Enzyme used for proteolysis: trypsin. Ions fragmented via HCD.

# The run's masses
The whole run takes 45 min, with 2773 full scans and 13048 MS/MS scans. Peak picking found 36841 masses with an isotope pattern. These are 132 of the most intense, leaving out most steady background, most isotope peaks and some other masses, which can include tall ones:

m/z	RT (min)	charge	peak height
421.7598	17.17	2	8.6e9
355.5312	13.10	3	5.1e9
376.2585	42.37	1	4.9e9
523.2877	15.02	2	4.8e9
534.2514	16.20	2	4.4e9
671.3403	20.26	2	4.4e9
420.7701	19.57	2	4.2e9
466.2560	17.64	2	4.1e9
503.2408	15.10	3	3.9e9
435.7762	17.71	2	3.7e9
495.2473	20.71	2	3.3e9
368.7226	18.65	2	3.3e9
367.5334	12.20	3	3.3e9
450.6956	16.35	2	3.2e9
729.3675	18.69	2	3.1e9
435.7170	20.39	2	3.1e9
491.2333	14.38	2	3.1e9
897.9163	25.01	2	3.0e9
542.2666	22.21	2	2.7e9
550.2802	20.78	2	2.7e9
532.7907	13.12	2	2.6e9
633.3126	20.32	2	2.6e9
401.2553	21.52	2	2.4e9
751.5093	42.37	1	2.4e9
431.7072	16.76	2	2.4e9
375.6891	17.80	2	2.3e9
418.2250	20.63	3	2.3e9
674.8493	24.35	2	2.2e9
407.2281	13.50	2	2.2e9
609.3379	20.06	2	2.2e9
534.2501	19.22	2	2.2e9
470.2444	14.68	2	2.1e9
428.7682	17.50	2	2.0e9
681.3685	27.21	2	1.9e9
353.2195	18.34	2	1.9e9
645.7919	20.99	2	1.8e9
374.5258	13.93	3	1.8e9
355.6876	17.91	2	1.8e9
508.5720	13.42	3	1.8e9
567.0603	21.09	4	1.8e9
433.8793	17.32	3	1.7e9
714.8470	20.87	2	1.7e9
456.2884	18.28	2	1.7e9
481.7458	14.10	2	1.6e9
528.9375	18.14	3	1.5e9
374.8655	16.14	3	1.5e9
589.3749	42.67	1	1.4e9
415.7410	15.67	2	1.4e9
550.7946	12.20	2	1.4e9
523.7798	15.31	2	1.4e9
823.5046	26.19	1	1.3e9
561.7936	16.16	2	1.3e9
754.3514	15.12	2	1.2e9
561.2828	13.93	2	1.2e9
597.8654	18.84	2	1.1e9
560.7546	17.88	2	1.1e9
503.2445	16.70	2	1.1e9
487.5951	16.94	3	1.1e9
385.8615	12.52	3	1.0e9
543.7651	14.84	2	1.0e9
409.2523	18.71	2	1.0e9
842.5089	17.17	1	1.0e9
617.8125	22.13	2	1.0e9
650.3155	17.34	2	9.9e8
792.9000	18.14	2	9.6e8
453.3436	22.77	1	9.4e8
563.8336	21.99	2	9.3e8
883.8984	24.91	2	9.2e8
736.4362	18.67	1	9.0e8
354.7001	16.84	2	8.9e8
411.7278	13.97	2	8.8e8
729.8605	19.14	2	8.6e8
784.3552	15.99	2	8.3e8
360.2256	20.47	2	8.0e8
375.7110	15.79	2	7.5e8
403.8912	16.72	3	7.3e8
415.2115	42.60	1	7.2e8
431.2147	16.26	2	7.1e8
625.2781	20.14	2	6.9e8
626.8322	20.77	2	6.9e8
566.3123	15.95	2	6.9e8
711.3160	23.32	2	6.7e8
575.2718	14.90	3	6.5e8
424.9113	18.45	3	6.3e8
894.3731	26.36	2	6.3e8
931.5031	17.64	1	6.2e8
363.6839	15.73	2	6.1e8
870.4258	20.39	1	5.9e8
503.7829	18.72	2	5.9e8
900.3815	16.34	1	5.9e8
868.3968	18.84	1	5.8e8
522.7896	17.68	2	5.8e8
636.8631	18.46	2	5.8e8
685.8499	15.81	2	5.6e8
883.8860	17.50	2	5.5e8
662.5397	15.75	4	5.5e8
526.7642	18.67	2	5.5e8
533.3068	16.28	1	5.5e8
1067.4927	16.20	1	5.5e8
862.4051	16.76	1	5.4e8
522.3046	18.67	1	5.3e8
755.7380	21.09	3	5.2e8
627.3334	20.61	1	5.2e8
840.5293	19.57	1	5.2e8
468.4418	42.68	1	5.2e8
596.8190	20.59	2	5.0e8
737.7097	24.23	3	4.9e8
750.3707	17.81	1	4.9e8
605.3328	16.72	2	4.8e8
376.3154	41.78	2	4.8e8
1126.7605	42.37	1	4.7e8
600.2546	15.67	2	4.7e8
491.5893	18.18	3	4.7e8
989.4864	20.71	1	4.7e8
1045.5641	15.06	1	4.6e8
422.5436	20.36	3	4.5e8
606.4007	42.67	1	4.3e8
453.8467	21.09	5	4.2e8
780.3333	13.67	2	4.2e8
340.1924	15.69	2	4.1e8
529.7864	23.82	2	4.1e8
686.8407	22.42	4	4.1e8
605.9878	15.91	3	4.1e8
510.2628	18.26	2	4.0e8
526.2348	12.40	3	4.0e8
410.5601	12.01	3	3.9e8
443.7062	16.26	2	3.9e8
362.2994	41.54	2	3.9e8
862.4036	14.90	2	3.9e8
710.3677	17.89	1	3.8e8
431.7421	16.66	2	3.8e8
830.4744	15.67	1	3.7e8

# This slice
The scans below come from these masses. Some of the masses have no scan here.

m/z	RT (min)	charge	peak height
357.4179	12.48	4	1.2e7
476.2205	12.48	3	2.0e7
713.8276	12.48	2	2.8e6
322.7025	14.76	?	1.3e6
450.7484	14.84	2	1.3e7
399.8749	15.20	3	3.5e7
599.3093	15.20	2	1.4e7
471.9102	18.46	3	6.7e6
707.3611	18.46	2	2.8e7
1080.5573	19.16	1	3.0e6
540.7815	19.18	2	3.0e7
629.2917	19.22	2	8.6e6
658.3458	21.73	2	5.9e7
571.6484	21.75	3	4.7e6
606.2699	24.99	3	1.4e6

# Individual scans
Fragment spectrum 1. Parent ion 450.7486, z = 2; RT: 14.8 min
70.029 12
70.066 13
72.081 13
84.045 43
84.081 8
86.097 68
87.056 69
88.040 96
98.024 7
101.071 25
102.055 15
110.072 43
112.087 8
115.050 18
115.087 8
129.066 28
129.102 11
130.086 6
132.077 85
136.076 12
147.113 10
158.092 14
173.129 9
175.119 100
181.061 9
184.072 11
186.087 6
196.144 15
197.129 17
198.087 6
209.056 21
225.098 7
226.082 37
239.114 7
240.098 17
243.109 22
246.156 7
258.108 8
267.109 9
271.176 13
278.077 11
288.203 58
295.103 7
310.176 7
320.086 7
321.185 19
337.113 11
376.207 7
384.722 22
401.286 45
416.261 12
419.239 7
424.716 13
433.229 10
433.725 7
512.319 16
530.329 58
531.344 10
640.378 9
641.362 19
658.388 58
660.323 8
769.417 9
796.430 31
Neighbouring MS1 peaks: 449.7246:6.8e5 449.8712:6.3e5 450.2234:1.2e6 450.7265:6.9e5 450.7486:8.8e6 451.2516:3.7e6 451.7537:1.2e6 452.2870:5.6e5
Best hit: NQQELLR (0.99)
Peak assignments: 175.119 (y1), 288.203 (y2), 401.286 (y3), 530.329 (y4), 658.388 (y5), 243.109 (b2), 158.092 (y1-NH3), 271.176 (y2-NH3), 512.319 (y4-H2O), 640.378 (y5-H2O), 641.362 (y5-NH3), 321.185 (y5-NH3^2), 769.417 (y6-NH3), 384.722 (y6-H2O^2), 225.098 (b2-H2O), 226.082 (b2-NH3), 87.056 (a1), 240.098 (QE-H2O internal), 258.108 (QE internal), 84.045 (immonium E-H2O), 86.097 (immonium L/I), 101.071 (immonium Q), 102.055 (immonium E), 112.087 (immonium R-NH3)

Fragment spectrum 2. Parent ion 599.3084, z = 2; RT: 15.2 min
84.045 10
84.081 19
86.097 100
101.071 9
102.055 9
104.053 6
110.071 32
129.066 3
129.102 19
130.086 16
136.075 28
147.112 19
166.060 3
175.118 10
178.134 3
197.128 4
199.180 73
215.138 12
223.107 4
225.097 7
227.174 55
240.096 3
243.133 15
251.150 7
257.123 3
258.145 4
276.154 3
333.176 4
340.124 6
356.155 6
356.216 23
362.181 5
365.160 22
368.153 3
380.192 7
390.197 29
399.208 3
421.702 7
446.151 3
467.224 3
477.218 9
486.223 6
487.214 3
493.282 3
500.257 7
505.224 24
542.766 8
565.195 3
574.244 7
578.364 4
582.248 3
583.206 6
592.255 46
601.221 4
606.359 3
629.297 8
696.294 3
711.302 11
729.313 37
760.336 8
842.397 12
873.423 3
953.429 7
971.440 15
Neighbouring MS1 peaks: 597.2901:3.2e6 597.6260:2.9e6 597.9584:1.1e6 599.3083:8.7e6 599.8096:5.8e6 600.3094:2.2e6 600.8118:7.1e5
Best hit: LLEIHSN[+0.9840]GGEK (0.99)
Peak assignments: 147.112 (y1), 276.154 (y2), 333.176 (y3), 390.197 (y4), 505.224 (y5), 592.255 (y6), 729.313 (y7), 365.160 (y7^2), 842.397 (y8), 421.702 (y8^2), 971.440 (y9), 486.223 (y9^2), 542.766 (y10^2), 227.174 (b2), 356.216 (b3), 606.359 (b5), 129.102 (y1-H2O), 130.086 (y1-NH3), 258.145 (y2-H2O), 487.214 (y5-H2O), 574.244 (y6-H2O), 711.302 (y7-H2O), 356.155 (y7-H2O^2), 953.429 (y9-H2O), 477.218 (y9-H2O^2), 199.180 (a2), 578.364 (a5), 215.138 (LE-CO internal), 225.097 (HS internal), 243.133 (LE internal), 251.150 (IH internal), 340.124 (HSN[+0.9840] internal), 362.181 (EIH-H2O internal), 380.192 (EIH internal), 467.224 (EIHS internal), 84.045 (immonium E-H2O), 84.081 (immonium K-NH3), 86.097 (immonium L/I), 102.055 (immonium E), 110.071 (immonium H)

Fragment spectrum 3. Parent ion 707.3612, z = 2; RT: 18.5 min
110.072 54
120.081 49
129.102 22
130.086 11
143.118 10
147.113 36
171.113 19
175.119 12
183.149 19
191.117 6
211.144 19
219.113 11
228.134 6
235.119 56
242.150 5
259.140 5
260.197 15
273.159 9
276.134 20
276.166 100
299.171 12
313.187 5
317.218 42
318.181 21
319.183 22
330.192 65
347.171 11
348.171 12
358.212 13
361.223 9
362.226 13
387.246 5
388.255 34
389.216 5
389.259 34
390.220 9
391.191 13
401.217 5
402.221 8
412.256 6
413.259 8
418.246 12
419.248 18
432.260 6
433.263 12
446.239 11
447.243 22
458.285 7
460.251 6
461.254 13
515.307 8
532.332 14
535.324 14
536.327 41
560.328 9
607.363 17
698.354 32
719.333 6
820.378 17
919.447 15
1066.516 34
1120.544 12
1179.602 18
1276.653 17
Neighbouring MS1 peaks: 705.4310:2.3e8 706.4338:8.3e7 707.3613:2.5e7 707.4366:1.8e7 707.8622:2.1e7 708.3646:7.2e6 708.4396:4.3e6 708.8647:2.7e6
Best hit: HPLFVTNVDDTR (0.99)
Peak assignments: 175.119 (y1), 276.166 (y2), 391.191 (y3), 719.333 (y6), 820.378 (y7), 919.447 (y8), 1066.516 (y9), 1179.602 (y10), 1276.653 (y11), 235.119 (b2), 259.140 (y2-NH3), 330.192 (b3-H2O), 446.239 (b8-NH3^2), 1120.544 (b10-H2O), 698.354 (p-H2O^2), 183.149 (PL-CO internal), 211.144 (PL internal), 358.212 (PLF internal), 110.072 (immonium H), 120.081 (immonium F)

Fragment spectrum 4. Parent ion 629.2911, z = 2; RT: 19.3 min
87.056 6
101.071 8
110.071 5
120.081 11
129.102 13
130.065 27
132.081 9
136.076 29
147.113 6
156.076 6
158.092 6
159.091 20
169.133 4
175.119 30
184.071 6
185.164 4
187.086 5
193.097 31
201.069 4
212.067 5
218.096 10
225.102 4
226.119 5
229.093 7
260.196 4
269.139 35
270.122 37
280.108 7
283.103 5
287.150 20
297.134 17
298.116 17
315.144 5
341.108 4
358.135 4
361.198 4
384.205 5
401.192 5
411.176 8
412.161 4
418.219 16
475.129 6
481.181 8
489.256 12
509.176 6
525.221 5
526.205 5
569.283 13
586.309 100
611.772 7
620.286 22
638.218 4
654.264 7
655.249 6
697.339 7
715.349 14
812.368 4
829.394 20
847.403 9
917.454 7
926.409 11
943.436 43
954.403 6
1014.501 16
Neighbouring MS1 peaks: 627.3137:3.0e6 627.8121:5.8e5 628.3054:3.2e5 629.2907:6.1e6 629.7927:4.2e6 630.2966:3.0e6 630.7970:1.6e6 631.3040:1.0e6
Best hit: QWNNEPAGWR (0.99)
Peak assignments: 175.119 (y1), 361.198 (y2), 418.219 (y3), 489.256 (y4), 586.309 (y5), 715.349 (y6), 829.394 (y7), 943.436 (y8), 315.144 (b2), 158.092 (y1-NH3), 569.283 (y5-NH3), 697.339 (y6-H2O), 812.368 (y7-NH3), 926.409 (y8-NH3), 297.134 (b2-H2O), 298.116 (b2-NH3), 411.176 (b3-H2O), 412.161 (b3-NH3), 525.221 (b4-H2O), 526.205 (b4-NH3), 654.264 (b5-H2O), 655.249 (b5-NH3), 101.071 (a1), 287.150 (a2), 401.192 (a3), 620.286 (p-H2O^2), 226.119 (PAG internal), 229.093 (NN internal), 358.135 (NNE internal), 87.056 (immonium N), 159.091 (immonium W)

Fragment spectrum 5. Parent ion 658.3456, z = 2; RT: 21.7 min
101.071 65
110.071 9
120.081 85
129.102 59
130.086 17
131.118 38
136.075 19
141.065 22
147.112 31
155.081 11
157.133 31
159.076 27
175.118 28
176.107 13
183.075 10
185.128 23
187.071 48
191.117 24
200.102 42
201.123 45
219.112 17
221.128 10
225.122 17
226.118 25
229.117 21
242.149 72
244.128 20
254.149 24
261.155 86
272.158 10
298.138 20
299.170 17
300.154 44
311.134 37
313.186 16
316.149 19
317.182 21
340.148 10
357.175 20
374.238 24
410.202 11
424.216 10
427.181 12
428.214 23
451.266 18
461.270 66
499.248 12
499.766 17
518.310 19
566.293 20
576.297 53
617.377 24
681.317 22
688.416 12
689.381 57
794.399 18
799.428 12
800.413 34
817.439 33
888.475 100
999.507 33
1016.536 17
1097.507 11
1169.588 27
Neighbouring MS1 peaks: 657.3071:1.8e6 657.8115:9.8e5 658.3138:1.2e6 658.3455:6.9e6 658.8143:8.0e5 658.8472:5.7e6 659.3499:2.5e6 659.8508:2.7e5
Best hit: ADLQAQLDSLNK (0.99)
Peak assignments: 147.112 (y1), 261.155 (y2), 374.238 (y3), 461.270 (y4), 576.297 (y5), 689.381 (y6), 817.439 (y7), 888.475 (y8), 1016.536 (y9), 187.071 (b2), 300.154 (b3), 428.214 (b4), 499.248 (b5), 129.102 (y1-H2O), 130.086 (y1-NH3), 244.128 (y2-NH3), 799.428 (y7-H2O), 800.413 (y7-NH3), 999.507 (y9-NH3), 499.766 (y9-H2O^2), 410.202 (b4-H2O), 159.076 (a2), 272.158 (a3), 200.102 (QA internal), 201.123 (SL internal), 229.117 (DL internal), 242.149 (LQ internal), 298.138 (LDS-H2O internal), 313.186 (LQA internal), 316.149 (LDS internal), 357.175 (DLQ internal), 101.071 (immonium Q)

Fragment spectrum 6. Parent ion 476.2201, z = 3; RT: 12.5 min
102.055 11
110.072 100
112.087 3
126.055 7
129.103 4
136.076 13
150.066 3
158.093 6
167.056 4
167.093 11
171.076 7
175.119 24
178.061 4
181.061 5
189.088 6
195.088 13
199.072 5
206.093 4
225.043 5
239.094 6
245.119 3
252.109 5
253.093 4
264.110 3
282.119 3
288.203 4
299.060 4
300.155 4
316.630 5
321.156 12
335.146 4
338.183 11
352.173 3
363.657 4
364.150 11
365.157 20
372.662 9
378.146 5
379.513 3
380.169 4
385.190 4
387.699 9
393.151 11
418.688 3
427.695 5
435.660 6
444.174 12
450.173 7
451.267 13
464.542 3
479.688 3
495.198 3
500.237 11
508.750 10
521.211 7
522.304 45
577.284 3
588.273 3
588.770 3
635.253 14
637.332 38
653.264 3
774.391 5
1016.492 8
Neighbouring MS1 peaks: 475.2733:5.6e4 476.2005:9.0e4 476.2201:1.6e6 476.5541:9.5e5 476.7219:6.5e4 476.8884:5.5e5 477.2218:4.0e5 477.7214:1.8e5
Best hit: ESGHGANHDALYR (0.99)
Peak assignments: 175.119 (y1), 338.183 (y2), 451.267 (y3), 522.304 (y4), 637.332 (y5), 774.391 (y6), 387.699 (y6^2), 1016.492 (y9), 508.750 (y9^2), 577.284 (y10^2), 385.190 (y10^3), 653.264 (b7), 158.093 (y1-NH3), 321.156 (y2-NH3), 500.237 (y9-NH3^2), 199.072 (b2-H2O), 393.151 (b4-H2O), 450.173 (b5-H2O), 521.211 (b6-H2O), 635.253 (b7-H2O), 444.174 (b9-H2O^2), 479.688 (b10-H2O^2), 102.055 (a1), 189.088 (a2), 167.093 (GH-CO internal), 195.088 (GH internal), 252.109 (NH internal), 253.093 (HD internal), 264.110 (SGH-H2O internal), 282.119 (SGH internal), 300.155 (DAL internal), 380.169 (HGAN internal), 110.072 (immonium H), 112.087 (immonium R-NH3), 136.076 (immonium Y)

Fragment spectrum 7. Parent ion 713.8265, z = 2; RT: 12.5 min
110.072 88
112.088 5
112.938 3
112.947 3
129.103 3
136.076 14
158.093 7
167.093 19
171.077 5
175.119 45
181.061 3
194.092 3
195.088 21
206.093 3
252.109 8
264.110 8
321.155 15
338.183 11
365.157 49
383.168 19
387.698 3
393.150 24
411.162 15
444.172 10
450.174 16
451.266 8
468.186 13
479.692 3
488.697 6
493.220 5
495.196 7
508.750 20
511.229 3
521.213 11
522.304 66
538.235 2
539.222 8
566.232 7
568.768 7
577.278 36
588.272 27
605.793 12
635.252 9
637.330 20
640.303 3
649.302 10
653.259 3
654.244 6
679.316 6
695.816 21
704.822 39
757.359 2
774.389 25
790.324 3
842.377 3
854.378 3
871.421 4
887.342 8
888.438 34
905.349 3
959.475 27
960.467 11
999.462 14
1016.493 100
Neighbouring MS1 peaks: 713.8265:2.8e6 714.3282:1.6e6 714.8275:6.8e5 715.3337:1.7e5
Same neutral mass as scan 6, at another charge and at about the same time. The peaks in common include that scan's y3, y4, y5, y6, y6^2, y9, y9^2 and y10^2.
Best hit: ESGHGANHDALYR (0.99)
Peak assignments: 175.119 (y1), 338.183 (y2), 451.266 (y3), 522.304 (y4), 637.330 (y5), 774.389 (y6), 387.698 (y6^2), 888.438 (y7), 959.475 (y8), 1016.493 (y9), 508.750 (y9^2), 577.278 (y10^2), 605.793 (y11^2), 649.302 (y12^2), 411.162 (b4), 468.186 (b5), 539.222 (b6), 653.259 (b7), 790.324 (b8), 905.349 (b9), 488.697 (b10^2), 158.093 (y1-NH3), 321.155 (y2-NH3), 757.359 (y6-NH3), 999.462 (y9-NH3), 568.768 (y10-NH3^2), 640.303 (y12-H2O^2), 393.150 (b4-H2O), 450.174 (b5-H2O), 521.213 (b6-H2O), 635.252 (b7-H2O), 887.342 (b9-H2O), 444.172 (b9-H2O^2), 479.692 (b10-H2O^2), 383.168 (a4), 511.229 (a6), 704.822 (p-H2O^2), 167.093 (GH-CO internal), 195.088 (GH internal), 252.109 (NH internal), 110.072 (immonium H), 112.088 (immonium R-NH3), 136.076 (immonium Y)

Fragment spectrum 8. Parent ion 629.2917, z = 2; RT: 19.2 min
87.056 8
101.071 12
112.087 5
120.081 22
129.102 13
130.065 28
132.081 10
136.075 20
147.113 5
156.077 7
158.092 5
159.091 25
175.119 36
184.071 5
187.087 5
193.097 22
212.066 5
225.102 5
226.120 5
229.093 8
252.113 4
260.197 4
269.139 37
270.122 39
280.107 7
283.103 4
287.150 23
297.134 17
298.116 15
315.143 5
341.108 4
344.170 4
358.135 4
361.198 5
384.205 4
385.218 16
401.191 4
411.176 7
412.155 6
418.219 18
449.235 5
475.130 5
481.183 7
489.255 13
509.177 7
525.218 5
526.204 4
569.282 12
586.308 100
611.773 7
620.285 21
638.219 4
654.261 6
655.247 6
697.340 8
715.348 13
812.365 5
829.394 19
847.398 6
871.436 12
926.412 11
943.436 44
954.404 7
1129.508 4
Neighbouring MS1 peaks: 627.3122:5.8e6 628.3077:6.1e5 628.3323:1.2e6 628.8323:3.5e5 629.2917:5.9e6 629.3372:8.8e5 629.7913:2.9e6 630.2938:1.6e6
The same precursor as scan 4 and at about the same time. The peaks in common include that scan's y1, y2, y3, y4, y5, y6, y7 and y8.
Best hit: QWNNEPAGWR (0.99)
Peak assignments: 175.119 (y1), 361.198 (y2), 418.219 (y3), 489.255 (y4), 586.308 (y5), 715.348 (y6), 829.394 (y7), 943.436 (y8), 1129.508 (y9), 315.143 (b2), 158.092 (y1-NH3), 344.170 (y2-NH3), 569.282 (y5-NH3), 697.340 (y6-H2O), 812.365 (y7-NH3), 926.412 (y8-NH3), 297.134 (b2-H2O), 298.116 (b2-NH3), 411.176 (b3-H2O), 525.218 (b4-H2O), 526.204 (b4-NH3), 654.261 (b5-H2O), 655.247 (b5-NH3), 101.071 (a1), 287.150 (a2), 401.191 (a3), 620.285 (p-H2O^2), 226.120 (PAG internal), 229.093 (NN internal), 358.135 (NNE internal), 87.056 (immonium N), 112.087 (immonium R-NH3), 159.091 (immonium W)

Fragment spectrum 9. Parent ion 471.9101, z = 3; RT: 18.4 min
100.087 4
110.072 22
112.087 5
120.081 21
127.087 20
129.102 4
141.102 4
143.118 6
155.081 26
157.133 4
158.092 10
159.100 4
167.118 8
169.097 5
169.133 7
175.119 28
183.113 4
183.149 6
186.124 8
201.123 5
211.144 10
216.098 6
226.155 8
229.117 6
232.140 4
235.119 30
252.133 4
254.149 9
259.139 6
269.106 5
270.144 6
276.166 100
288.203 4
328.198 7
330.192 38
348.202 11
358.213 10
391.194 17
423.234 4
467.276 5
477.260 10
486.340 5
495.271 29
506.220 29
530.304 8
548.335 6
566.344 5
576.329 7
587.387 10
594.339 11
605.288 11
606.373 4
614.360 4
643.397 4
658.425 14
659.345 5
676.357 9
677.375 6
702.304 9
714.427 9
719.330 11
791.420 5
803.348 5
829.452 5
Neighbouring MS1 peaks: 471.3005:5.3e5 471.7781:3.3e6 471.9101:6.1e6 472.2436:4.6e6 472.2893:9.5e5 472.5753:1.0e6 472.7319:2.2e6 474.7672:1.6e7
The same neutral mass as scan 3, in a different charge state and at about the same time. Shared peaks include scan 3's b2, y1, y2, y3 and y6.
Best hit: HPLFVTNVDDTR (0.99)
Peak assignments: 175.119 (y1), 276.166 (y2), 391.194 (y3), 506.220 (y4), 605.288 (y5), 719.330 (y6), 235.119 (b2), 348.202 (b3), 495.271 (b4), 594.339 (b5), 158.092 (y1-NH3), 259.139 (y2-NH3), 702.304 (y6-NH3), 803.348 (y7-NH3), 330.192 (b3-H2O), 477.260 (b4-H2O), 576.329 (b5-H2O), 677.375 (b6-H2O), 791.420 (b7-H2O), 467.276 (a4), 566.344 (a5), 183.113 (VT-H2O internal), 183.149 (PL-CO internal), 201.123 (VT internal), 211.144 (PL internal), 216.098 (TN internal), 358.213 (PLF internal), 110.072 (immonium H), 112.087 (immonium R-NH3), 120.081 (immonium F)

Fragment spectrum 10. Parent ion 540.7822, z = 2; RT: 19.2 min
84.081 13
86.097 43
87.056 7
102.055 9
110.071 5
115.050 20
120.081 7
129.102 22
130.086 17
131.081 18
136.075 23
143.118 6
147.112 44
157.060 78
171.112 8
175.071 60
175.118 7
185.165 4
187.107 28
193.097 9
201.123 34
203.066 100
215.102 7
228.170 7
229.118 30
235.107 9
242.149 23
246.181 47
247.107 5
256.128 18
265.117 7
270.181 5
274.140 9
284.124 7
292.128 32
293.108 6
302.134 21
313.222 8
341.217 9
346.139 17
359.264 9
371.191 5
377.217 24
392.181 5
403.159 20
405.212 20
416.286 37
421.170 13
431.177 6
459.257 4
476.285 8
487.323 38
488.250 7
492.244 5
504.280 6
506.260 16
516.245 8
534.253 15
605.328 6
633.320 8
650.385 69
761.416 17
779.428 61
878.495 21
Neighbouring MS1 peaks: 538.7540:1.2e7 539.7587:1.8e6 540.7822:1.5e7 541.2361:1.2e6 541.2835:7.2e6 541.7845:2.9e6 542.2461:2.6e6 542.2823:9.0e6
Best hit: SDVEYAGLVK (0.99)
Peak assignments: 147.112 (y1), 246.181 (y2), 359.264 (y3), 416.286 (y4), 487.323 (y5), 650.385 (y6), 779.428 (y7), 878.495 (y8), 203.066 (b2), 302.134 (b3), 431.177 (b4), 129.102 (y1-H2O), 130.086 (y1-NH3), 228.170 (y2-H2O), 761.416 (y7-H2O), 284.124 (b3-H2O), 175.071 (a2), 274.140 (a3), 143.118 (GL-CO internal), 171.112 (GL internal), 187.107 (DV-CO internal), 201.123 (VE-CO internal), 215.102 (DV internal), 229.118 (VE internal), 235.107 (YA internal), 242.149 (AGL internal), 270.181 (GLV internal), 292.128 (YAG internal), 341.217 (AGLV internal), 392.181 (VEY internal), 405.212 (YAGL internal), 421.170 (EYAG internal), 84.081 (immonium K-NH3), 86.097 (immonium L/I), 102.055 (immonium E), 136.075 (immonium Y)

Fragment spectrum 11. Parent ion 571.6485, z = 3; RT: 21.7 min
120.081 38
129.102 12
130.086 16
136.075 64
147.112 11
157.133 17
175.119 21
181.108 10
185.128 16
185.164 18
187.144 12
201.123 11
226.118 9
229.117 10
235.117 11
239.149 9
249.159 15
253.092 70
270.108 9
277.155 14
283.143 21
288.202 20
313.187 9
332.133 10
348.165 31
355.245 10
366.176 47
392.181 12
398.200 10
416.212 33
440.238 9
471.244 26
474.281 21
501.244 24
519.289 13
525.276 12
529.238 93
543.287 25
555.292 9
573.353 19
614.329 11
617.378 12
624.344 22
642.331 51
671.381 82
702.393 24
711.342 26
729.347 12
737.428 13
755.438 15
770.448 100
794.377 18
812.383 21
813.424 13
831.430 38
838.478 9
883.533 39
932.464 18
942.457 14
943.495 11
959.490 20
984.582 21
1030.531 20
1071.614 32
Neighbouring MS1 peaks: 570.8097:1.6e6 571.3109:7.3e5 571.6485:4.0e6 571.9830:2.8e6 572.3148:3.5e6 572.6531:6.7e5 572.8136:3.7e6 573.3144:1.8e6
Best hit: HDLYLSTLVVRPGDK (0.99)
Peak assignments: 147.112 (y1), 416.212 (y4), 671.381 (y6), 770.448 (y7), 883.533 (y8), 984.582 (y9), 1071.614 (y10), 253.092 (b2), 366.176 (b3), 529.238 (b4), 729.347 (b6), 943.495 (b8), 129.102 (y1-H2O), 130.086 (y1-NH3), 398.200 (y4-H2O), 555.292 (y5-NH3), 348.165 (b3-H2O), 711.342 (b6-H2O), 812.383 (b7-H2O), 501.244 (a4), 201.123 (LS internal), 229.117 (DL internal), 249.159 (LY-CO internal), 270.108 (PGD internal), 277.155 (LY internal), 355.245 (VVR internal), 392.181 (DLY internal), 136.075 (immonium Y)

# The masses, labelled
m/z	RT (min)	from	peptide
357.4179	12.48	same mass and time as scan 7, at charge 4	ESGHGANHDALYR
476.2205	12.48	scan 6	ESGHGANHDALYR
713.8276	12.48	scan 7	ESGHGANHDALYR
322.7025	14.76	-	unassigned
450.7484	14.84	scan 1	NQQELLR
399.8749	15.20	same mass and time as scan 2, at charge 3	LLEIHSN[+0.9840]GGEK
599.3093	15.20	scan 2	LLEIHSN[+0.9840]GGEK
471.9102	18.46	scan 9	HPLFVTNVDDTR
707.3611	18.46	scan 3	HPLFVTNVDDTR
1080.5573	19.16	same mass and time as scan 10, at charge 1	SDVEYAGLVK
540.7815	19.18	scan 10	SDVEYAGLVK
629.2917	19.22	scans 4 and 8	QWNNEPAGWR
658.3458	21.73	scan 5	ADLQAQLDSLNK
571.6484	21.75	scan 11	HDLYLSTLVVRPGDK
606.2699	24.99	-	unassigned